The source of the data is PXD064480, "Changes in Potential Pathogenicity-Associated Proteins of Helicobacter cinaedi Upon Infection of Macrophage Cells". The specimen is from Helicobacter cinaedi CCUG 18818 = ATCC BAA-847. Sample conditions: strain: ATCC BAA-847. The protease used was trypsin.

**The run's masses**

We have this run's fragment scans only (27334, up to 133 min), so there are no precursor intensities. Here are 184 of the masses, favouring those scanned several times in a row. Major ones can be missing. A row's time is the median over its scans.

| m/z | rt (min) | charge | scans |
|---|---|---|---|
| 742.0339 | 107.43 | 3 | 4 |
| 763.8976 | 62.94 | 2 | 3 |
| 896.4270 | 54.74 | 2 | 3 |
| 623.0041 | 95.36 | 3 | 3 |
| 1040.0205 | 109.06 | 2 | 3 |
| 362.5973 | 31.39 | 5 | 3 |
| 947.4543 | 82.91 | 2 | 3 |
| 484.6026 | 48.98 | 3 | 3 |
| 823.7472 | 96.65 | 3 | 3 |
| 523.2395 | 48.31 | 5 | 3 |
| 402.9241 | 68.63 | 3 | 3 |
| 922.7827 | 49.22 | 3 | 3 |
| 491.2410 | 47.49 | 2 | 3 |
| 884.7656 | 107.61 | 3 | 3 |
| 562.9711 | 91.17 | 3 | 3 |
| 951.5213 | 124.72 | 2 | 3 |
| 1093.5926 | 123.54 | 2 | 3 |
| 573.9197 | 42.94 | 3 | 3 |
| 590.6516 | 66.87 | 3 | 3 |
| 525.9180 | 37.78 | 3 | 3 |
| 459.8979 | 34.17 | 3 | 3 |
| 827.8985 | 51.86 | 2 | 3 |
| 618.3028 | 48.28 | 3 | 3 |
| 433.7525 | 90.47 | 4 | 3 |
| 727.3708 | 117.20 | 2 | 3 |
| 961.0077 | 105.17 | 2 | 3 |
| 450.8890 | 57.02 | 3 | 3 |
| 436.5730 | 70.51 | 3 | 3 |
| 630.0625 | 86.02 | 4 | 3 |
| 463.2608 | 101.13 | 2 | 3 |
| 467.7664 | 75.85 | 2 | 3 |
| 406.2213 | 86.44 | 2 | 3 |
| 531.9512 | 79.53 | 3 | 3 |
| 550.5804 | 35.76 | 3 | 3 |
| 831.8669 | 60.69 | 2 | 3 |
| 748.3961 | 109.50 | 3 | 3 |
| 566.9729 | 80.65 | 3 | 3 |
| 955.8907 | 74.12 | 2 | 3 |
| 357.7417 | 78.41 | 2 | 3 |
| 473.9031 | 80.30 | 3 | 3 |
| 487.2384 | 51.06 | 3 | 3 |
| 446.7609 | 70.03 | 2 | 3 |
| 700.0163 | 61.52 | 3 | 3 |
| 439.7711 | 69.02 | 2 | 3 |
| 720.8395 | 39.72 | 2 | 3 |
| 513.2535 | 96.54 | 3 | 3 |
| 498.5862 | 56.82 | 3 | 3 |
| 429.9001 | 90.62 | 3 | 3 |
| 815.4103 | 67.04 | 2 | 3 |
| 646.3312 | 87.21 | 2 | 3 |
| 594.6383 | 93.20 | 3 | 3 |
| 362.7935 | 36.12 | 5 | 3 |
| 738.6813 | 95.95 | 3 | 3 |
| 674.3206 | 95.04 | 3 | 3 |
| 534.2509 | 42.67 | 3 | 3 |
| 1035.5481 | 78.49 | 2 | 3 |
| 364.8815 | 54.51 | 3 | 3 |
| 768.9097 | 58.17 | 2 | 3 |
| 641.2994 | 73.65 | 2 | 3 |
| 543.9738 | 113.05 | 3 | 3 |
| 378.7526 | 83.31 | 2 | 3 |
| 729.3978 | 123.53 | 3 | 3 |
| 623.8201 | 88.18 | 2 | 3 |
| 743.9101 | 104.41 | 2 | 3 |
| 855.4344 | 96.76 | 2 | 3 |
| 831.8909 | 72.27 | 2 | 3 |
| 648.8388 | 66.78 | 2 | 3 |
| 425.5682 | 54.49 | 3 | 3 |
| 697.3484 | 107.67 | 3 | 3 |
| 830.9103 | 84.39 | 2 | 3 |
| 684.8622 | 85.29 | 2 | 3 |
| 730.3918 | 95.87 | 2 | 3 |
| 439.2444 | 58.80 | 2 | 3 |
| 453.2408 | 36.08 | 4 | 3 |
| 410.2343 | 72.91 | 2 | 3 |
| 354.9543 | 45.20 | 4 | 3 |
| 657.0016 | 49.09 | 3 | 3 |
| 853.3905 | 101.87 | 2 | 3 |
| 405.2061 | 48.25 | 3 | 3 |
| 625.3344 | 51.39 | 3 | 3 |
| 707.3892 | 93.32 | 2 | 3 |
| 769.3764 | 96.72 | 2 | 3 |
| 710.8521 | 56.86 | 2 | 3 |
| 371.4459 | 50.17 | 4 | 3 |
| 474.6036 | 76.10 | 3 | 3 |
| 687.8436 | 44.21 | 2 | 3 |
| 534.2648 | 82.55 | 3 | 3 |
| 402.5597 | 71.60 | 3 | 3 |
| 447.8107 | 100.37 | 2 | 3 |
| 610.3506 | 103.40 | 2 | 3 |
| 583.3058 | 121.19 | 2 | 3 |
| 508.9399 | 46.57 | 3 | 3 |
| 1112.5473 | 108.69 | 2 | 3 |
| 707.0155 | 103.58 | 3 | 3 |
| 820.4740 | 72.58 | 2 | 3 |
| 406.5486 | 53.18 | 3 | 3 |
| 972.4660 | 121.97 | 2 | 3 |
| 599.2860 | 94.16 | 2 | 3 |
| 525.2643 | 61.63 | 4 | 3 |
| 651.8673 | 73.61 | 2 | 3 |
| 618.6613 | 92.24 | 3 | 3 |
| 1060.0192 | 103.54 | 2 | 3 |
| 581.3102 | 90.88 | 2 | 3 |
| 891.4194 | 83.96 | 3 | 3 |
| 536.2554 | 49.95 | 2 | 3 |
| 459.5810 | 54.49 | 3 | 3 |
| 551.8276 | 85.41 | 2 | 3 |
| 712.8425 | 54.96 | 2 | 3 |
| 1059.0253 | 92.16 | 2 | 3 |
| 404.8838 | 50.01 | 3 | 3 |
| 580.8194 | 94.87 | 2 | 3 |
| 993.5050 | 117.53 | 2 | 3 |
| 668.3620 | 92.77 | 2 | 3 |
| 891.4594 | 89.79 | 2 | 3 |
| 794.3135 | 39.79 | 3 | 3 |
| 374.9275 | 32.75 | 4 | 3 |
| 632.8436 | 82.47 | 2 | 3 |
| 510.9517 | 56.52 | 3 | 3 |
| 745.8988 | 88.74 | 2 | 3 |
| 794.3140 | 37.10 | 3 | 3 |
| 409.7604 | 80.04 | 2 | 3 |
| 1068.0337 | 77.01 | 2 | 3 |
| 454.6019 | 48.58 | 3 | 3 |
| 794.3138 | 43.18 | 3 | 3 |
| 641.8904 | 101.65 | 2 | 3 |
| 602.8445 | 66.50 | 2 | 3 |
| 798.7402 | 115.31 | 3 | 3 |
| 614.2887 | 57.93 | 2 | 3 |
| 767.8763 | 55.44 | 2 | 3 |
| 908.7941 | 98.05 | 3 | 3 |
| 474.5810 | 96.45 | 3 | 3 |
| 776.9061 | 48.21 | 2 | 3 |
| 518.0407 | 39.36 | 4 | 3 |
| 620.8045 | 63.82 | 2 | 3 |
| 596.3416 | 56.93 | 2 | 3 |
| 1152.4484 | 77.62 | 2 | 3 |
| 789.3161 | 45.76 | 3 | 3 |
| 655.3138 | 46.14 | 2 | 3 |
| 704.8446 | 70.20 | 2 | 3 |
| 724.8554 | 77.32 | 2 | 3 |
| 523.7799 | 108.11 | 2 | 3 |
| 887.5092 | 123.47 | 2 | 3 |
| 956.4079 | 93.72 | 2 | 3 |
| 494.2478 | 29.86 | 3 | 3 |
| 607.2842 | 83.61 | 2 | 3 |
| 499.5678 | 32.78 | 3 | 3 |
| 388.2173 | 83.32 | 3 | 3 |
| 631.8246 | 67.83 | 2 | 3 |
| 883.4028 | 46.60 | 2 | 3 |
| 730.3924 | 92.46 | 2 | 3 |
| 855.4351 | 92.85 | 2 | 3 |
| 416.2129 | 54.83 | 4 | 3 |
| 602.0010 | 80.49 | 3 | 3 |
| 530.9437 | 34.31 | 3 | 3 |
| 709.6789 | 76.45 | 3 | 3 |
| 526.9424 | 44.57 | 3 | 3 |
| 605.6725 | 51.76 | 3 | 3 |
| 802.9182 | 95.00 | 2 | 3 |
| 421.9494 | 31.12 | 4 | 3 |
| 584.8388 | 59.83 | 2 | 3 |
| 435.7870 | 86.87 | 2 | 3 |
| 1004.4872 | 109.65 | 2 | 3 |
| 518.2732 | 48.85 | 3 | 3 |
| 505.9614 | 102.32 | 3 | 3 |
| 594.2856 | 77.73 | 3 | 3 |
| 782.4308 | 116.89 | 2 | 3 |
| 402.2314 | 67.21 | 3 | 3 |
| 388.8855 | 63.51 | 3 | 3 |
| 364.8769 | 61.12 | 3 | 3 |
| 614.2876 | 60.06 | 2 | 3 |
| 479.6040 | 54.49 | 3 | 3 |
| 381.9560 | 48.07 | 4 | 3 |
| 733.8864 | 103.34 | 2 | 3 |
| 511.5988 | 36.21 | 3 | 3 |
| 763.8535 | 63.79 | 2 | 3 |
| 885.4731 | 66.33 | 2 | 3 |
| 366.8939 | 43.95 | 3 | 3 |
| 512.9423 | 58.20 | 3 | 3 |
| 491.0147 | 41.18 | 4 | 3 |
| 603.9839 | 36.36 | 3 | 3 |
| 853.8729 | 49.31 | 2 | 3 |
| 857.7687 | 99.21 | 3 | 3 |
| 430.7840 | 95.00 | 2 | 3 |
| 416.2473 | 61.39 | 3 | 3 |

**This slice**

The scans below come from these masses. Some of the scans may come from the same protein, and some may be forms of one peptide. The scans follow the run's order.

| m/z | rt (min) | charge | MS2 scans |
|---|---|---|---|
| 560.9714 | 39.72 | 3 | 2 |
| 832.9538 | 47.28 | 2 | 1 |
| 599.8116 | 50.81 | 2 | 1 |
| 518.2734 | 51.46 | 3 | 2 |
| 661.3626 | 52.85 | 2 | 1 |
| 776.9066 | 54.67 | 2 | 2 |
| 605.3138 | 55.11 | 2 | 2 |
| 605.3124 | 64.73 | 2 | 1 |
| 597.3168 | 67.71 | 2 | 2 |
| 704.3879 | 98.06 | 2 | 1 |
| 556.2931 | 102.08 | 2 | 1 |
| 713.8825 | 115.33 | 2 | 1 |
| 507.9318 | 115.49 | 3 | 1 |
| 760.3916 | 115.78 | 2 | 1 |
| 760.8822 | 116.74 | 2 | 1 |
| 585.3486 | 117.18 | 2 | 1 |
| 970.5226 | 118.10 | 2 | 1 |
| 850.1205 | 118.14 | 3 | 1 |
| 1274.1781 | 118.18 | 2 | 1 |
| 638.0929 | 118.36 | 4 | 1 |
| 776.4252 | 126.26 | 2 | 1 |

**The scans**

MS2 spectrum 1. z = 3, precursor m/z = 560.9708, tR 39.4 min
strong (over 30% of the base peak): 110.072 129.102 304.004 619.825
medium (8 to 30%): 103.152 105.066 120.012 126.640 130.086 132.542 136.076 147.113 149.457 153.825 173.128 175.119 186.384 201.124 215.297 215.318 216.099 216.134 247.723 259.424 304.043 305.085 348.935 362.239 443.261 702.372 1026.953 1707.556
Proposed sequence: SQKVPM(+15.99)QYEIVSKK (prob. 0.90)
From: YceI-like domain protein (HCBAA847_2166, A0AAI8MQV1)
Fragment assignments: 129.102 [y1-H2O]; 130.086 [y1-NH3]; 136.076 [imm Y]; 147.113 [y1]; 216.099 [b2]; 362.239 [y3]; 443.261 [b4]; 619.825 [y10++]

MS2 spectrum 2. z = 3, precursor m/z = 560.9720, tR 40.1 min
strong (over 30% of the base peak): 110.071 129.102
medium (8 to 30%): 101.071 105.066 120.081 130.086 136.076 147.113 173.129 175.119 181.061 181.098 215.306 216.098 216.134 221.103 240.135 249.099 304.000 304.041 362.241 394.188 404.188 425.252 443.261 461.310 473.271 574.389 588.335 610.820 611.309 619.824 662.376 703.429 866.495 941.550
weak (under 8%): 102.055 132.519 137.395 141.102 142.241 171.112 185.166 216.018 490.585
Same precursor as scan 1. Recurring here: scan 1's b2, b4, y1, y3 and y10++.
Proposed sequence: SQKVPM(+15.99)QYEIVSKK (prob. 0.99)
From: YceI-like domain protein (HCBAA847_2166, A0AAI8MQV1)
Fragment assignments: 101.071 [imm Q]; 102.055 [imm E]; 129.102 [y1-H2O]; 130.086 [y1-NH3]; 136.076 [imm Y]; 147.113 [y1]; 216.098 [b2]; 362.241 [y3]; 425.252 [b4-H2O]; 443.261 [b4]; 461.310 [y4]; 574.389 [y5]; 610.820 [y10-H2O++]; 611.309 [y10-NH3++]; 619.824 [y10++]; 703.429 [y6]; 866.495 [y7]

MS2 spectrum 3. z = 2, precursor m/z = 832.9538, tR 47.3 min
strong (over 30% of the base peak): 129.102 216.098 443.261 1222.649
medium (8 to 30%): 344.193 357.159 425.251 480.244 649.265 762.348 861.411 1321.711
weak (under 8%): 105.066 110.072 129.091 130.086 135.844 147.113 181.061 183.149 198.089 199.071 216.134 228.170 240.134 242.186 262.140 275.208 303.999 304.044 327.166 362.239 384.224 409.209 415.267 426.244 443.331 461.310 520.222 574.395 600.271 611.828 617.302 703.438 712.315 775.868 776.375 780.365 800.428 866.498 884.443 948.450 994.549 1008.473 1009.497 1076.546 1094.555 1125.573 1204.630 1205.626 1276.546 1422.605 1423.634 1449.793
Against scan 1, the neutral mass is about 16.00 Da lighter. Recurring here: scan 1's b2, b4, y1 and y3. Moved by the same mass, divided by the ion's charge: that scan's y10++ to 611.828.
Proposed sequence: SQKVPMQYEIVSKK (prob. 0.99)
From: YceI-like domain protein (HCBAA847_2166, A0AAI8MQV1)
Fragment assignments: 129.102 [y1-H2O]; 130.086 [y1-NH3]; 147.113 [y1]; 198.089 [b2-H2O]; 199.071 [b2-NH3]; 216.098 [b2]; 216.134 [SK internal]; 228.170 [KV internal]; 275.208 [y2]; 327.166 [b3-NH3]; 344.193 [b3]; 357.159 [PMQ internal]; 362.239 [y3]; 415.267 [a4]; 425.251 [b4-H2O]; 443.261 [b4]; 461.310 [y4]; 520.222 [PMQY internal]; 574.395 [y5]; 611.828 [y10++]; 649.265 [PMQYE internal]; 703.438 [y6]; 762.348 [PMQYEI internal]; 866.498 [y7]; 994.549 [y8]; 1204.630 [y10-H2O]; 1205.626 [y10-NH3]; 1222.649 [y10]; 1321.711 [y11]

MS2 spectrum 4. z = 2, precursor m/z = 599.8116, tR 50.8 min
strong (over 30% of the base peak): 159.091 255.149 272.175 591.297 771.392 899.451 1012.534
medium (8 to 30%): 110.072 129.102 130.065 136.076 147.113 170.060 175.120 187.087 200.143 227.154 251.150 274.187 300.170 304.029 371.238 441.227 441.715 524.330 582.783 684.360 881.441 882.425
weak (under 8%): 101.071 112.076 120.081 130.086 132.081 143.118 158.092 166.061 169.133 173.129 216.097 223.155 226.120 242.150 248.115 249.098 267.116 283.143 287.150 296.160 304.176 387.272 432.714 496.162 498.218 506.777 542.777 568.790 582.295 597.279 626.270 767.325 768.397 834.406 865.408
Proposed sequence: WLQSC(+57.02)HIVR (prob. 0.99)
From: Pyrroline-5-carboxylate reductase (proC, A0AAI8ML00)
Fragment assignments: 101.071 [imm Q]; 110.072 [imm H]; 158.092 [y1-NH3]; 159.091 [imm W]; 175.120 [y1]; 216.097 [QS internal]; 223.155 [HI-CO internal]; 242.150 [LQ internal]; 251.150 [HI internal]; 272.175 [a2]; 274.187 [y2]; 300.170 [b2]; 387.272 [y3]; 441.227 [y7-H2O++]; 441.715 [y7-NH3++]; 524.330 [y4]; 591.297 [precursor-NH3++]; 684.360 [y5]; 771.392 [y6]; 881.441 [y7-H2O]; 882.425 [y7-NH3]; 899.451 [y7]; 1012.534 [y8]

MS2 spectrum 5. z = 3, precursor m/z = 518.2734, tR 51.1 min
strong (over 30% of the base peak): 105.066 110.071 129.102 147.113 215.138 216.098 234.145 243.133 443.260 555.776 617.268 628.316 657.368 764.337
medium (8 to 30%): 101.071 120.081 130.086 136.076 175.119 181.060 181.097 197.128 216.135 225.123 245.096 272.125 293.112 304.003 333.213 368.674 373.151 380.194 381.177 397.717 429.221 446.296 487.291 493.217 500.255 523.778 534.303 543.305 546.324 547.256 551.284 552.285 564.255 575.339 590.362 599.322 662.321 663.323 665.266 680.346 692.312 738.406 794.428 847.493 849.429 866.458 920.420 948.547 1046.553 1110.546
Against scan 1, this peptide measures about 128.09 Da lighter. Recurring here: that scan's b2, b4 and y1. Shifted by that mass, divided by the ion's charge: scan 1's y3 to 234.145 (y2 here), y10++ to 555.776 (y9++ here).
Proposed sequence: SQKVPM(+15.99)QYEIVSK (prob. 0.99)
From: YceI-like domain protein (HCBAA847_2166, A0AAI8MQV1)
Fragment assignments: 101.071 [imm Q]; 129.102 [y1-H2O]; 130.086 [y1-NH3]; 136.076 [imm Y]; 147.113 [y1]; 215.138 [y4-NH3++]; 216.098 [b2]; 216.135 [y2-H2O]; 234.145 [y2]; 333.213 [y3]; 373.151 [PM(+15.99)Q internal]; 443.260 [b4]; 446.296 [y4]; 523.778 [y9-CH4SO++]; 555.776 [y9++]; 575.339 [y5]; 738.406 [y6]; 849.429 [y7-NH3]; 866.458 [y7]; 1046.553 [y9-CH4SO]; 1110.546 [y9]
Likely also present: DGVVVHTGSISSLKR, 3+, precursor 518.96. Ions: 175.119 [y1]; 272.125 [b3]; 590.362 [y5]; 847.493 [y8]; 948.547 [y9]

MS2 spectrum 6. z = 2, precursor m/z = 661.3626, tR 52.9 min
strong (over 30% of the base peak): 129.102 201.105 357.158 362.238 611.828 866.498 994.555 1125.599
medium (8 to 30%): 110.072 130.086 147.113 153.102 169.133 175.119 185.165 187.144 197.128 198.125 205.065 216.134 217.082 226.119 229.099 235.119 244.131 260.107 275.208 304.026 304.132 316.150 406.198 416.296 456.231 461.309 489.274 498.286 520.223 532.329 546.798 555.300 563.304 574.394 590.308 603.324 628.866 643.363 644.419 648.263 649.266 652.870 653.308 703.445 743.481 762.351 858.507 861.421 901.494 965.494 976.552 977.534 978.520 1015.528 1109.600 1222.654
Compared with scan 3, this peptide measures about 343.18 Da lighter. Shared peaks include that scan's y3, y4, y5, y6, y7, y8, y10 and y10++.
Proposed sequence: VPMQYEIVSKK (prob. 0.99)
From: YceI-like domain protein (HCBAA847_2166, A0AAI8MQV1)
Fragment assignments: 129.102 [y1-H2O]; 130.086 [y1-NH3]; 147.113 [y1]; 169.133 [a2]; 197.128 [b2]; 198.125 [SK-H2O internal]; 201.105 [PM-CO internal]; 216.134 [SK internal]; 229.099 [PM internal]; 260.107 [MQ internal]; 275.208 [y2]; 357.158 [PMQ internal]; 362.238 [y3]; 406.198 [YEI internal]; 456.231 [b4]; 461.309 [y4]; 489.274 [y8-NH3++]; 520.223 [PMQY internal]; 563.304 [y9++]; 574.394 [y5]; 603.324 [y10-NH3++]; 611.828 [y10++]; 649.266 [PMQYE internal]; 703.445 [y6]; 762.351 [PMQYEI internal]; 861.421 [b7]; 866.498 [y7]; 976.552 [y8-H2O]; 977.534 [y8-NH3]; 994.555 [y8]; 1125.599 [y9]; 1222.654 [y10]
Likely also present: VLNHDVIDKLR, 2+, precursor 661.38. Ions: 175.119 [y1]; 416.296 [y3]; 743.481 [y6]; 858.507 [y7]; 1109.600 [y9]

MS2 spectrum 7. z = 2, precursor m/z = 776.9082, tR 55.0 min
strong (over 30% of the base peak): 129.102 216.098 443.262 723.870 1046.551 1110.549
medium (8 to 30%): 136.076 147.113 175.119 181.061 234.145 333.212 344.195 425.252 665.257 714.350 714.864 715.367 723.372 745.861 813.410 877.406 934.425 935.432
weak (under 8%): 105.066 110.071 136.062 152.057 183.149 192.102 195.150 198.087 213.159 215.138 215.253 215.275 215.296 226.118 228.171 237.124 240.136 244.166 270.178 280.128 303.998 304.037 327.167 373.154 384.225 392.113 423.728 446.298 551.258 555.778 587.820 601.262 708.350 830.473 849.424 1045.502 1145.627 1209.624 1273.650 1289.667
Same neutral mass as scan 5, in a different charge state, but 4 min later. Shared peaks include scan 5's b2, b4, y1, y2, y3, y4, y9 and y9++.
Proposed sequence: SQKVPM(+15.99)QYEIVSK (prob. 0.99)
From: YceI-like domain protein (HCBAA847_2166, A0AAI8MQV1)
Fragment assignments: 129.102 [y1-H2O]; 136.076 [imm Y]; 147.113 [y1]; 198.087 [b2-H2O]; 216.098 [b2]; 234.145 [y2]; 327.167 [b3-NH3]; 333.212 [y3]; 344.195 [b3]; 373.154 [PM(+15.99)Q internal]; 425.252 [b4-H2O]; 443.262 [b4]; 446.298 [y4]; 555.778 [y9++]; 665.257 [PM(+15.99)QYE internal]; 1046.551 [y9-CH4SO]; 1110.549 [y9]; 1145.627 [y10-CH4SO]; 1209.624 [y10]

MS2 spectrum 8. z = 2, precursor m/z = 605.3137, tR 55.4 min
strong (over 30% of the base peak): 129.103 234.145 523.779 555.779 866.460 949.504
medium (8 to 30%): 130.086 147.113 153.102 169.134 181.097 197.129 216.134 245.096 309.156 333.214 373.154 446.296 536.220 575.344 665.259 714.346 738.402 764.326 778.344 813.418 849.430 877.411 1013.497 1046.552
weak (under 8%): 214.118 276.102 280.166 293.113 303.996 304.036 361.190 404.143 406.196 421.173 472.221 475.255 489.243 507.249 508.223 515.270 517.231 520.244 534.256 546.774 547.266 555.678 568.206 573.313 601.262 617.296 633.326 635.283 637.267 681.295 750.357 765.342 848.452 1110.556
Relative to scan 5, the neutral mass is about 343.19 Da lighter. Shared peaks include that scan's y2, y3, y4, y5, y6, y7, y9 and y9++.
Proposed sequence: VPM(+15.99)QYEIVSK (prob. 0.99)
From: YceI-like domain protein (HCBAA847_2166, A0AAI8MQV1)
Fragment assignments: 129.103 [y1-H2O]; 130.086 [y1-NH3]; 147.113 [y1]; 169.134 [a2]; 197.129 [b2]; 216.134 [y2-H2O]; 234.145 [y2]; 245.096 [PM(+15.99) internal]; 276.102 [M(+15.99)Q internal]; 280.166 [b3-CH4SO]; 293.113 [YE internal]; 333.214 [y3]; 361.190 [y6-NH3++]; 373.154 [PM(+15.99)Q internal]; 406.196 [YEI internal]; 421.173 [QYE internal]; 446.296 [y4]; 472.221 [b4]; 475.255 [y8-CH4SO++]; 507.249 [y8++]; 523.779 [y9-CH4SO++]; 534.256 [QYEI internal]; 536.220 [PM(+15.99)QY internal]; 546.774 [y9-H2O++]; 547.266 [y9-NH3++]; 555.779 [y9++]; 568.206 [M(+15.99)QYE internal]; 573.313 [precursor-CH4SO++]; 575.344 [y5]; 635.283 [b5]; 665.259 [PM(+15.99)QYE internal]; 738.402 [y6]; 764.326 [b6]; 778.344 [PM(+15.99)QYEI internal]; 813.418 [b7-CH4SO]; 848.452 [y7-H2O]; 849.430 [y7-NH3]; 866.460 [y7]; 877.411 [b7]; 949.504 [y8-CH4SO]; 1013.497 [y8]; 1046.552 [y9-CH4SO]; 1110.556 [y9]

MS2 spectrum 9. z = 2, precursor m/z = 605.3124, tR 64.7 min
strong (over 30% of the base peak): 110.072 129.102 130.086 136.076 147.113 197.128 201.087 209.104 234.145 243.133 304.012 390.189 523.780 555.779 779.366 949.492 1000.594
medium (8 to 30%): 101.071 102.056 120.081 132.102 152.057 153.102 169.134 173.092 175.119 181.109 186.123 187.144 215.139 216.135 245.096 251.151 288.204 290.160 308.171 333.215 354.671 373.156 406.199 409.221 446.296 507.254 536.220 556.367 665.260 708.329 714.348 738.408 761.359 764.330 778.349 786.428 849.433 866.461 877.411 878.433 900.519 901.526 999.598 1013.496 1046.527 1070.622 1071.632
Same precursor as scan 8, but 9 min later. Shared peaks include that scan's y2, y3, y4, y6, y7, y8, y8++ and y9++.
Proposed sequence: VPM(+15.99)QYEIVSK (prob. 0.99)
From: YceI-like domain protein (HCBAA847_2166, A0AAI8MQV1)
Fragment assignments: 101.071 [imm Q]; 102.056 [imm E]; 129.102 [y1-H2O]; 130.086 [y1-NH3]; 136.076 [imm Y]; 147.113 [y1]; 169.134 [a2]; 197.128 [b2]; 216.135 [y2-H2O]; 234.145 [y2]; 333.215 [y3]; 373.156 [PM(+15.99)Q internal]; 406.199 [YEI internal]; 446.296 [y4]; 507.254 [y8++]; 523.780 [y9-CH4SO++]; 536.220 [PM(+15.99)QY internal]; 555.779 [y9++]; 665.260 [PM(+15.99)QYE internal]; 738.408 [y6]; 764.330 [b6]; 778.349 [PM(+15.99)QYEI internal]; 849.433 [y7-NH3]; 866.461 [y7]; 877.411 [b7]; 1013.496 [y8]

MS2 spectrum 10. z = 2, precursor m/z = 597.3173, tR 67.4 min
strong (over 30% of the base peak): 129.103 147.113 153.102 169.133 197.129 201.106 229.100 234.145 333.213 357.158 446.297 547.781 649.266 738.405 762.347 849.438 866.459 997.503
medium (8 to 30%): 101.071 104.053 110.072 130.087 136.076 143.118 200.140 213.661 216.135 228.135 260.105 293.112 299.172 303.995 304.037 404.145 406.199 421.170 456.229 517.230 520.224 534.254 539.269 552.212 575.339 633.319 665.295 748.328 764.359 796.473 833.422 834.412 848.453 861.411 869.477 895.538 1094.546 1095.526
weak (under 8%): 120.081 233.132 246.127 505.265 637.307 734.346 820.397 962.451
Against scan 9, this peptide measures about 15.99 Da lighter. Recurring here: scan 9's b2, y1, y2, y3, y4, y6 and y7. Moved by the same mass, divided by the ion's charge: scan 9's b6 to 748.328, b7 to 861.411, y8 to 997.503, y9++ to 547.781.
Proposed sequence: VPMQYEIVSK (prob. 0.99)
From: YceI-like domain protein (HCBAA847_2166, A0AAI8MQV1)
Fragment assignments: 101.071 [imm Q]; 104.053 [imm M]; 129.103 [y1-H2O]; 130.087 [y1-NH3]; 136.076 [imm Y]; 147.113 [y1]; 169.133 [a2]; 197.129 [b2]; 201.106 [PM-CO internal]; 216.135 [y2-H2O]; 229.100 [PM internal]; 234.145 [y2]; 260.105 [MQ internal]; 293.112 [YE internal]; 333.213 [y3]; 357.158 [PMQ internal]; 406.199 [YEI internal]; 421.170 [QYE internal]; 446.297 [y4]; 456.229 [b4]; 505.265 [YEIV internal]; 520.224 [PMQY internal]; 534.254 [QYEI internal]; 539.269 [y9-NH3++]; 547.781 [y9++]; 552.212 [MQYE internal]; 575.339 [y5]; 649.266 [PMQYE internal]; 738.405 [y6]; 748.328 [b6]; 762.347 [PMQYEI internal]; 833.422 [a7]; 848.453 [y7-H2O]; 849.438 [y7-NH3]; 861.411 [b7]; 866.459 [y7]; 997.503 [y8]; 1094.546 [y9]

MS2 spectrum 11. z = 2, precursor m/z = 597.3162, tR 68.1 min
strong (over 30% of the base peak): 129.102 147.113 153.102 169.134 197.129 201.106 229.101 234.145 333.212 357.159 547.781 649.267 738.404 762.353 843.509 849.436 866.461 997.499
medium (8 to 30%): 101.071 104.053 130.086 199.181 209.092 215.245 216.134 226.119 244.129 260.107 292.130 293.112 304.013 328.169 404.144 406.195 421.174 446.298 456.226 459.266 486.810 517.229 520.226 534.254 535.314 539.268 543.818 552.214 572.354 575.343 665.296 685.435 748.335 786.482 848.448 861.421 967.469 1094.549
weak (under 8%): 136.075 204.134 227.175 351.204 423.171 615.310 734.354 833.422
The same precursor as scan 10. Shared peaks include scan 10's y3, y4, y5, y6, y7, y8, y9 and y9++.
Proposed sequence: VPMQYEIVSK (prob. 0.99)
From: YceI-like domain protein (HCBAA847_2166, A0AAI8MQV1)
Fragment assignments: 101.071 [imm Q]; 104.053 [imm M]; 129.102 [y1-H2O]; 130.086 [y1-NH3]; 136.075 [imm Y]; 147.113 [y1]; 169.134 [a2]; 197.129 [b2]; 201.106 [PM-CO internal]; 216.134 [y2-H2O]; 229.101 [PM internal]; 234.145 [y2]; 260.107 [MQ internal]; 292.130 [QY internal]; 293.112 [YE internal]; 328.169 [b3]; 333.212 [y3]; 357.159 [PMQ internal]; 406.195 [YEI internal]; 421.174 [QYE internal]; 423.171 [MQY internal]; 446.298 [y4]; 456.226 [b4]; 520.226 [PMQY internal]; 534.254 [QYEI internal]; 539.268 [y9-NH3++]; 547.781 [y9++]; 552.214 [MQYE internal]; 575.343 [y5]; 649.267 [PMQYE internal]; 738.404 [y6]; 748.335 [b6]; 762.353 [PMQYEI internal]; 833.422 [a7]; 848.448 [y7-H2O]; 849.436 [y7-NH3]; 861.421 [b7]; 866.461 [y7]; 997.499 [y8]; 1094.549 [y9]

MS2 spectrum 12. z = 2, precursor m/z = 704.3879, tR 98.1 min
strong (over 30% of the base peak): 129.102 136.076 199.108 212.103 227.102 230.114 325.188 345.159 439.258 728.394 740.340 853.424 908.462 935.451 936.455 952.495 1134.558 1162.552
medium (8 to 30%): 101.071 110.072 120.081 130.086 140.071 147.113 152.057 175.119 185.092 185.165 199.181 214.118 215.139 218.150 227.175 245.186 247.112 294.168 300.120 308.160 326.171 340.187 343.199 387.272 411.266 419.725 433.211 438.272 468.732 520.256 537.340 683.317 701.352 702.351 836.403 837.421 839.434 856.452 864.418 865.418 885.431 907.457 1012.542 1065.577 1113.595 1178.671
Proposed sequence: QTLLVIGYGNMAK (prob. 0.99)
From: Pyrroline-5-carboxylate reductase (proC, A0AAI8ML00)
Fragment assignments: 101.071 [a1]; 129.102 [y1-H2O]; 130.086 [y1-NH3]; 136.076 [imm Y]; 147.113 [y1]; 199.181 [LL-CO internal]; 212.103 [b2-H2O]; 215.139 [TL internal]; 218.150 [y2]; 227.175 [LL internal]; 230.114 [b2]; 325.188 [b3-H2O]; 326.171 [b3-NH3]; 343.199 [b3]; 438.272 [b4-H2O]; 439.258 [b4-NH3]; 520.256 [y5]; 537.340 [b5-H2O]; 683.317 [y6]; 740.340 [y7]; 836.403 [y8-NH3]; 853.424 [y8]; 952.495 [y9]; 1065.577 [y10]; 1178.671 [y11]

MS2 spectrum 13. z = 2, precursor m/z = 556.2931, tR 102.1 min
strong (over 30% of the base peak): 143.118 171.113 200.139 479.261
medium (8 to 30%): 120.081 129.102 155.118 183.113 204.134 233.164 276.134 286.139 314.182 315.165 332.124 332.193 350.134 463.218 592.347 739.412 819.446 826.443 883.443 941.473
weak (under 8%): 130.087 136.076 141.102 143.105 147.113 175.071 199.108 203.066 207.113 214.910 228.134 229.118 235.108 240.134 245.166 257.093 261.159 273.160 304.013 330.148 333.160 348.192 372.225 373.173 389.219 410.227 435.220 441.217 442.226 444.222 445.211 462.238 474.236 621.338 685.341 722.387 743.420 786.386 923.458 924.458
Proposed sequence: GLDSFIFQGK (prob. 0.99)
From: Pyrroline-5-carboxylate reductase (proC, A0AAI8ML00)
Fragment assignments: 120.081 [imm F]; 129.102 [y1-H2O]; 130.087 [y1-NH3]; 143.118 [a2]; 147.113 [y1]; 171.113 [b2]; 175.071 [DS-CO internal]; 203.066 [DS internal]; 204.134 [y2]; 207.113 [SF-CO internal]; 229.118 [LD internal]; 233.164 [FI-CO internal]; 235.108 [SF internal]; 261.159 [FI internal]; 276.134 [FQ internal]; 286.139 [b3]; 314.182 [y3-H2O]; 315.165 [y3-NH3]; 332.124 [DSF-H2O internal]; 332.193 [y3]; 348.192 [SFI internal]; 350.134 [DSF internal]; 373.173 [b4]; 389.219 [IFQ internal]; 462.238 [y4-NH3]; 463.218 [LDSF internal]; 479.261 [y4]; 592.347 [y5]; 722.387 [y6-NH3]; 739.412 [y6]; 826.443 [y7]; 923.458 [y8-H2O]; 941.473 [y8]

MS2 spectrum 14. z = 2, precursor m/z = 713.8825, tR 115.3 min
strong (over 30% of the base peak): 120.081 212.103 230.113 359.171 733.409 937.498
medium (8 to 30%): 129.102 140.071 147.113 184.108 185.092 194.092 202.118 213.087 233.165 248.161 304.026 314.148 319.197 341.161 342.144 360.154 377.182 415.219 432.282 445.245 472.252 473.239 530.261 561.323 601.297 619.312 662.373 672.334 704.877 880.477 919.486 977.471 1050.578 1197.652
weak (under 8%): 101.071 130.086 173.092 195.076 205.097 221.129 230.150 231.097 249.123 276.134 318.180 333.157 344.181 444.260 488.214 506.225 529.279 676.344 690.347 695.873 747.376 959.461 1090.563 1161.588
Proposed sequence: QTFLGFATELATK (prob. 0.99)
From: Pyrroline-5-carboxylate reductase (proC, A0AAI8ML00)
Fragment assignments: 101.071 [a1]; 120.081 [imm F]; 129.102 [y1-H2O]; 130.086 [y1-NH3]; 147.113 [y1]; 173.092 [AT internal]; 202.118 [a2]; 205.097 [GF internal]; 212.103 [b2-H2O]; 213.087 [b2-NH3]; 221.129 [TF-CO internal]; 230.113 [b2]; 230.150 [y2-H2O]; 231.097 [TE internal]; 248.161 [y2]; 249.123 [TF internal]; 276.134 [GFA internal]; 318.180 [FLG internal]; 319.197 [y3]; 344.181 [TEL internal]; 359.171 [b3-H2O]; 360.154 [b3-NH3]; 377.182 [b3]; 415.219 [ATEL internal]; 432.282 [y4]; 472.252 [b4-H2O]; 473.239 [b4-NH3]; 529.279 [b5-H2O]; 530.261 [b5-NH3]; 561.323 [y5]; 662.373 [y6]; 676.344 [b6-H2O]; 704.877 [precursor-H2O++]; 733.409 [y7]; 747.376 [b7-H2O]; 880.477 [y8]; 919.486 [y9-H2O]; 937.498 [y9]; 977.471 [b9-H2O]; 1050.578 [y10]; 1090.563 [b10-H2O]; 1161.588 [b11-H2O]; 1197.652 [y11]

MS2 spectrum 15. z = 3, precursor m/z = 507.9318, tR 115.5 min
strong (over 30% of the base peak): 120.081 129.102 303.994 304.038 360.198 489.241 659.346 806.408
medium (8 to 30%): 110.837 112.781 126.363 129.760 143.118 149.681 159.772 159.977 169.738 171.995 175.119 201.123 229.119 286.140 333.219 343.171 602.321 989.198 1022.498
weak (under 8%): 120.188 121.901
Proposed sequence: GVLDLSEFGLENAR via the M+2 peak (prob. 0.99)
From: YceI-like domain protein (HCBAA847_2166, A0AAI8MQV1)
Fragment assignments: 120.081 [imm F]; 129.102 [a2]; 175.119 [y1]; 201.123 [LS internal]; 229.119 [LD internal]; 343.171 [y3-NH3]; 360.198 [y3]; 489.241 [y4]; 602.321 [y5]; 659.346 [y6]; 806.408 [y7]; 1022.498 [y9]

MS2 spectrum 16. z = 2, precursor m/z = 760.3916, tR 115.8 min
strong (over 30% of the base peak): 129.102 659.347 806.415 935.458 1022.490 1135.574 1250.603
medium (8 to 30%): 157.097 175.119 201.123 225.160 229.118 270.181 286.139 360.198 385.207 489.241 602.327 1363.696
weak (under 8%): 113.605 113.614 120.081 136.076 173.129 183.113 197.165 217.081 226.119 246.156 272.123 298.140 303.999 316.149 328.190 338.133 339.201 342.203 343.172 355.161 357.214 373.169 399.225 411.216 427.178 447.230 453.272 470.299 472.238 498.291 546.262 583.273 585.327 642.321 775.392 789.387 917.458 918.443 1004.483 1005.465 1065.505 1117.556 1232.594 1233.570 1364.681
Proposed sequence: GVLDLSEFGLENAR (prob. 0.99)
From: YceI-like domain protein (HCBAA847_2166, A0AAI8MQV1)
Fragment assignments: 120.081 [imm F]; 129.102 [a2]; 157.097 [b2]; 173.129 [LS-CO internal]; 175.119 [y1]; 183.113 [LS-H2O internal]; 201.123 [LS internal]; 217.081 [SE internal]; 229.118 [LD internal]; 246.156 [y2]; 270.181 [b3]; 298.140 [DLS-H2O internal]; 316.149 [DLS internal]; 342.203 [LDL internal]; 343.172 [y3-NH3]; 357.214 [a4]; 360.198 [y3]; 385.207 [b4]; 470.299 [a5]; 489.241 [y4]; 498.291 [b5]; 585.327 [b6]; 602.327 [y5]; 642.321 [y6-NH3]; 659.347 [y6]; 789.387 [y7-NH3]; 806.415 [y7]; 935.458 [y8]; 1004.483 [y9-H2O]; 1005.465 [y9-NH3]; 1022.490 [y9]; 1117.556 [y10-H2O]; 1135.574 [y10]; 1232.594 [y11-H2O]; 1233.570 [y11-NH3]; 1250.603 [y11]; 1363.696 [y12]

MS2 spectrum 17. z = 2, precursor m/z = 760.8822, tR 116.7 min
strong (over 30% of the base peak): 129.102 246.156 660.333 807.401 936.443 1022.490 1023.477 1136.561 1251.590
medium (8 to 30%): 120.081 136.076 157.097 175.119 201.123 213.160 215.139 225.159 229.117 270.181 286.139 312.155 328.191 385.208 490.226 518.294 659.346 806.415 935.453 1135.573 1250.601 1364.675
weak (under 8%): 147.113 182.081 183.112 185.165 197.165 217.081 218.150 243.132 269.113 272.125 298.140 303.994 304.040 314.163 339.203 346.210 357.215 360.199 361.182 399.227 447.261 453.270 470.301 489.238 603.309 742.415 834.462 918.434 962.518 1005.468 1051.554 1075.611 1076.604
Compared with scan 16, the neutral mass is about 0.98 Da heavier. The peaks in common include that scan's b2, b3, b4, y1 and y2. Moved by the same mass: that scan's y3 to 361.182, y4 to 490.226, y5 to 603.309, y6 to 660.333, y7 to 807.401.
Proposed sequence: GVLDLSEFGLEN(+0.98)AR (prob. 0.99)
From: YceI-like domain protein (HCBAA847_2166, A0AAI8MQV1)
Fragment assignments: 120.081 [imm F]; 129.102 [a2]; 157.097 [b2]; 175.119 [y1]; 183.112 [LS-H2O internal]; 185.165 [VL-CO internal]; 201.123 [LS internal]; 213.160 [VL internal]; 215.139 [LE-CO internal]; 217.081 [SE internal]; 229.117 [LD internal]; 243.132 [LE internal]; 246.156 [y2]; 270.181 [b3]; 357.215 [a4]; 361.182 [y3]; 385.208 [b4]; 490.226 [y4]; 603.309 [y5]; 660.333 [y6]; 807.401 [y7]; 918.434 [y8-H2O]; 936.443 [y8]; 1005.468 [y9-H2O]; 1023.477 [y9]; 1136.561 [y10]; 1251.590 [y11]; 1364.675 [y12]

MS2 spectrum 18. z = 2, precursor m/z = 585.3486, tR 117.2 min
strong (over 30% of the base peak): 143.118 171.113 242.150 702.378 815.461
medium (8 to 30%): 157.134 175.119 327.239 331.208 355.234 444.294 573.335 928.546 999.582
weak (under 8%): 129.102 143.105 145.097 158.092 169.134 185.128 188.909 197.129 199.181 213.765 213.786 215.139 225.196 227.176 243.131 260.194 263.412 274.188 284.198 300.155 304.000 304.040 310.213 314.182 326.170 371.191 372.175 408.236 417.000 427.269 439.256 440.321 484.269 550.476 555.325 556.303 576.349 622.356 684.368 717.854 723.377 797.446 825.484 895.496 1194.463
Proposed sequence: GLAILEELGVR (prob. 0.99)
From: Pyrroline-5-carboxylate reductase (proC, A0AAI8ML00)
Fragment assignments: 143.118 [a2]; 157.134 [LA-CO internal]; 158.092 [y1-NH3]; 171.113 [b2]; 175.119 [y1]; 185.128 [LA internal]; 199.181 [IL-CO internal]; 227.176 [IL internal]; 242.150 [b3]; 274.188 [y2]; 300.155 [ELG internal]; 314.182 [y3-NH3]; 327.239 [a4]; 331.208 [y3]; 355.234 [b4]; 372.175 [LEE internal]; 408.236 [y7++]; 427.269 [y4-NH3]; 444.294 [y4]; 555.325 [y5-H2O]; 573.335 [y5]; 684.368 [y6-H2O]; 702.378 [y6]; 797.446 [y7-H2O]; 815.461 [y7]; 928.546 [y8]; 999.582 [y9]

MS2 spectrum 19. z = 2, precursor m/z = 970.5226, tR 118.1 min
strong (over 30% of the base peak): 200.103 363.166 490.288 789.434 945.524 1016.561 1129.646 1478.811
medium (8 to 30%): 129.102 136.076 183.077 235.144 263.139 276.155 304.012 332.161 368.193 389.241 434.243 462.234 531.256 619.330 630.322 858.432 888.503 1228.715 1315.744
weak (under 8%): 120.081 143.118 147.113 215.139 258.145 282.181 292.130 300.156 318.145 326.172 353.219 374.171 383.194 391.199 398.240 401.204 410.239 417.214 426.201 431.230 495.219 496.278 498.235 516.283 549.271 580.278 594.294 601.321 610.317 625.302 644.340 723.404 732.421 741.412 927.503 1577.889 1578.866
Proposed sequence: AQYVYSVLAGVGIETLEK (prob. 0.99)
From: Pyrroline-5-carboxylate reductase (proC, A0AAI8ML00)
Fragment assignments: 129.102 [y1-H2O]; 136.076 [imm Y]; 147.113 [y1]; 183.077 [b2-NH3]; 200.103 [b2]; 215.139 [TL internal]; 235.144 [YV-CO internal]; 258.145 [y2-H2O]; 263.139 [YV internal]; 276.155 [y2]; 292.130 [QY internal]; 300.156 [GIE internal]; 363.166 [b3]; 389.241 [y3]; 391.199 [QYV internal]; 401.204 [GIET internal]; 426.201 [YVY internal]; 462.234 [b4]; 490.288 [y4]; 601.321 [y5-H2O]; 619.330 [y5]; 625.302 [b5]; 732.421 [y6]; 789.434 [y7]; 888.503 [y8]; 945.524 [y9]; 1016.561 [y10]; 1129.646 [y11]; 1228.715 [y12]; 1315.744 [y13]; 1478.811 [y14]; 1577.889 [y15]

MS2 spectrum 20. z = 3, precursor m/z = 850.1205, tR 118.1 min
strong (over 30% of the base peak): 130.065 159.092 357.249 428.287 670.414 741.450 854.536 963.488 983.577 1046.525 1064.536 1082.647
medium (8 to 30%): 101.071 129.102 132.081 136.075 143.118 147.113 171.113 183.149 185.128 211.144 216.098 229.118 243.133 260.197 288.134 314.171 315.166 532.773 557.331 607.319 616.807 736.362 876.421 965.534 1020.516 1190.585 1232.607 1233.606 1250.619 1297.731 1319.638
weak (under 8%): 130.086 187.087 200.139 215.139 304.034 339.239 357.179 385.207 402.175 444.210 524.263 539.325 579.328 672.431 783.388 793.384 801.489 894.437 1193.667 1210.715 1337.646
Proposed sequence: AVADLHENLTWSQVEIALEAPLK via the M+1 peak (prob. 0.99)
From: YceI-like domain protein (HCBAA847_2166, A0AAI8MQV1)
Fragment assignments: 101.071 [imm Q]; 129.102 [y1-H2O]; 130.086 [y1-NH3]; 143.118 [a2]; 147.113 [y1]; 159.092 [imm W]; 171.113 [b2]; 183.149 [PL-CO internal]; 185.128 [IA internal]; 211.144 [PL internal]; 215.139 [LT internal]; 216.098 [SQ internal]; 229.118 [DL internal]; 243.133 [EI internal]; 260.197 [y2]; 288.134 [TW internal]; 314.171 [EIA internal]; 315.166 [SQV internal]; 339.239 [y3-H2O]; 357.179 [b4]; 357.249 [y3]; 385.207 [ALEA internal]; 402.175 [WSQ internal]; 428.287 [y4]; 444.210 [SQVE internal]; 524.263 [b10-NH3++]; 532.773 [b10++]; 557.331 [y5]; 579.328 [a6]; 607.319 [b6]; 616.807 [b11-H2O++]; 670.414 [y6]; 736.362 [b7]; 741.450 [y7]; 854.536 [y8]; 963.488 [b9]; 983.577 [y9]; 1046.525 [b10-H2O]; 1064.536 [b10]; 1082.647 [y10]; 1193.667 [y11-NH3]; 1210.715 [y11]; 1232.607 [b11-H2O]; 1233.606 [b11-H2O iso1]; 1250.619 [b11]; 1297.731 [y12]; 1319.638 [b12-H2O]; 1337.646 [b12]

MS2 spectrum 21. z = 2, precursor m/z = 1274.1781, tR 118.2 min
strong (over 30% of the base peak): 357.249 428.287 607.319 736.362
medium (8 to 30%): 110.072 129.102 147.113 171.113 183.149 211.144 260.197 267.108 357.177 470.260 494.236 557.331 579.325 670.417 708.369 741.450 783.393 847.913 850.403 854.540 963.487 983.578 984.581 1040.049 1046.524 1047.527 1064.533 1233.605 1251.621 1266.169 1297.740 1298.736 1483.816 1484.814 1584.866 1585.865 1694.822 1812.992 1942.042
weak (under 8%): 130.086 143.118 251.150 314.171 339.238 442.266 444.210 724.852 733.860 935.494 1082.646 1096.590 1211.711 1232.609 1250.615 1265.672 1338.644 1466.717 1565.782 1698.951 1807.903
Proposed sequence: AVADLHENLTWSQVEIALEAPLK (prob. 0.99)
From: YceI-like domain protein (HCBAA847_2166, A0AAI8MQV1)
Fragment assignments: 110.072 [imm H]; 129.102 [y1-H2O]; 130.086 [y1-NH3]; 143.118 [a2]; 147.113 [y1]; 171.113 [b2]; 183.149 [PL-CO internal]; 211.144 [PL internal]; 251.150 [LH internal]; 260.197 [y2]; 267.108 [HE internal]; 314.171 [EIA internal]; 339.238 [y3-H2O]; 357.177 [b4]; 357.249 [y3]; 428.287 [y4]; 442.266 [a5]; 444.210 [SQVE internal]; 470.260 [b5]; 494.236 [LHEN internal]; 557.331 [y5]; 579.325 [a6]; 607.319 [b6]; 670.417 [y6]; 708.369 [a7]; 736.362 [b7]; 741.450 [y7]; 850.403 [b8]; 854.540 [y8]; 935.494 [a9]; 963.487 [b9]; 983.578 [y9]; 984.581 [y9 iso1]; 1046.524 [b10-H2O]; 1047.527 [b10-H2O iso1]; 1064.533 [b10]; 1082.646 [y10]; 1232.609 [b11-H2O]; 1233.605 [b11-H2O iso1]; 1250.615 [b11]; 1251.621 [b11 iso1]; 1265.672 [precursor-NH3++]; 1266.169 [precursor-NH3++ iso1]; 1297.740 [y12]; 1298.736 [y12 iso1]; 1483.816 [y13]; 1484.814 [y13 iso1]; 1584.866 [y14]

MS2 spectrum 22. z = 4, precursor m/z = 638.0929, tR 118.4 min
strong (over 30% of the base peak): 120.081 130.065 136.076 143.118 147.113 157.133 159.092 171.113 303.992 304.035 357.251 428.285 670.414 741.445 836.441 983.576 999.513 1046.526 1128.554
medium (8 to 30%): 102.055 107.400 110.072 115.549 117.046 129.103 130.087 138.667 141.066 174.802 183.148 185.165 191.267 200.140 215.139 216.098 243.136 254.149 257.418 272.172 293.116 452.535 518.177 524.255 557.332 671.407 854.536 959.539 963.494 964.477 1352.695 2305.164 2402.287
Proposed sequence: AVADLHENLTWSQVEIALEAPLK via the M+2 peak (prob. 0.90)
From: YceI-like domain protein (HCBAA847_2166, A0AAI8MQV1)
Fragment assignments: 102.055 [imm E]; 110.072 [imm H]; 129.103 [y1-H2O]; 130.087 [y1-NH3]; 143.118 [a2]; 147.113 [y1]; 159.092 [imm W]; 171.113 [b2]; 357.251 [y3]; 428.285 [y4]; 524.255 [b10-NH3++]; 557.332 [y5]; 670.414 [y6]; 741.445 [y7]; 854.536 [y8]; 963.494 [b9]; 983.576 [y9]; 1046.526 [b10-H2O]

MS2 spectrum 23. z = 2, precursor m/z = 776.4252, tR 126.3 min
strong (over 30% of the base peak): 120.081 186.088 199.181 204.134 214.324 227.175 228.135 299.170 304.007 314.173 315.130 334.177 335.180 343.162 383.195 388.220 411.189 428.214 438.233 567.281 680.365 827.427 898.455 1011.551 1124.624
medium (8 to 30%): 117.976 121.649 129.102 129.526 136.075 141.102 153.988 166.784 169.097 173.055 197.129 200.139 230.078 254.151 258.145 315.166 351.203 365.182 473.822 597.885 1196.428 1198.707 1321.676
Proposed sequence: INAEILAFLESFGK (prob. 0.99)
From: Pyrroline-5-carboxylate reductase (proC, A0AAI8ML00)
Fragment assignments: 120.081 [imm F]; 129.102 [y1-H2O]; 186.088 [NA internal]; 199.181 [IL-CO internal]; 200.139 [a2]; 204.134 [y2]; 227.175 [IL internal]; 228.135 [b2]; 299.170 [b3]; 314.173 [AEI internal]; 315.130 [NAE internal]; 334.177 [y3-NH3]; 351.203 [y3]; 411.189 [b4-NH3]; 428.214 [b4]; 438.233 [y4]; 567.281 [y5]; 680.365 [y6]; 827.427 [y7]; 898.455 [y8]; 1011.551 [y9]; 1124.624 [y10]

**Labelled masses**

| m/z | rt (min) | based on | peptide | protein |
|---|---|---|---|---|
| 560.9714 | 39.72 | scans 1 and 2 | SQKVPM(+15.99)QYEIVSKK | YceI-like domain protein (A0AAI8MQV1) |
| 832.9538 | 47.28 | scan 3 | SQKVPMQYEIVSKK | YceI-like domain protein (A0AAI8MQV1) |
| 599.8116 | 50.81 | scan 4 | WLQSC(+57.02)HIVR | proC |
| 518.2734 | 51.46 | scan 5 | SQKVPM(+15.99)QYEIVSK | YceI-like domain protein (A0AAI8MQV1) |
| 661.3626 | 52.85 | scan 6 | VPMQYEIVSKK | YceI-like domain protein (A0AAI8MQV1) |
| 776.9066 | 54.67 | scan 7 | SQKVPM(+15.99)QYEIVSK | YceI-like domain protein (A0AAI8MQV1) |
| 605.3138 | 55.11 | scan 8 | VPM(+15.99)QYEIVSK | YceI-like domain protein (A0AAI8MQV1) |
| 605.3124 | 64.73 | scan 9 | VPM(+15.99)QYEIVSK | YceI-like domain protein (A0AAI8MQV1) |
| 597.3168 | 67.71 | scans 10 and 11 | VPMQYEIVSK | YceI-like domain protein (A0AAI8MQV1) |
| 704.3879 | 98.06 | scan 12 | QTLLVIGYGNMAK | proC |
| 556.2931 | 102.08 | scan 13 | GLDSFIFQGK | proC |
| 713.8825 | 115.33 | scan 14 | QTFLGFATELATK | proC |
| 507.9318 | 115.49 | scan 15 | GVLDLSEFGLENAR via the M+2 peak | YceI-like domain protein (A0AAI8MQV1) |
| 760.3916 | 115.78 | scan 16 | GVLDLSEFGLENAR | YceI-like domain protein (A0AAI8MQV1) |
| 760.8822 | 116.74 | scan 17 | GVLDLSEFGLEN(+0.98)AR | YceI-like domain protein (A0AAI8MQV1) |
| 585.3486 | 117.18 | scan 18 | GLAILEELGVR | proC |
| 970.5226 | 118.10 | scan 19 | AQYVYSVLAGVGIETLEK | proC |
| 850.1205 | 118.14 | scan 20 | AVADLHENLTWSQVEIALEAPLK via the M+1 peak | YceI-like domain protein (A0AAI8MQV1) |
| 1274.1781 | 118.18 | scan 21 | AVADLHENLTWSQVEIALEAPLK | YceI-like domain protein (A0AAI8MQV1) |
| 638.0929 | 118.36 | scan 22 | AVADLHENLTWSQVEIALEAPLK via the M+2 peak | YceI-like domain protein (A0AAI8MQV1) |
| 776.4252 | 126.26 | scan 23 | INAEILAFLESFGK | proC |

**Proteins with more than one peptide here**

- Scans 1, 2, 3, 5, 6, 7, 8, 9, 10, 11, 15, 16, 17, 20, 21 and 22: 6 peptides of YceI-like domain protein (HCBAA847_2166, A0AAI8MQV1). These scans cover residues 127-140, 145-158 and 164-186 of its 186 residues.
- Scans 4, 12, 13, 14, 18, 19 and 23: 7 peptides of Pyrroline-5-carboxylate reductase (proC, A0AAI8ML00). These scans cover residues 3-15, 80-116, 145-158, 209-221 and 240-250 of its 269 residues.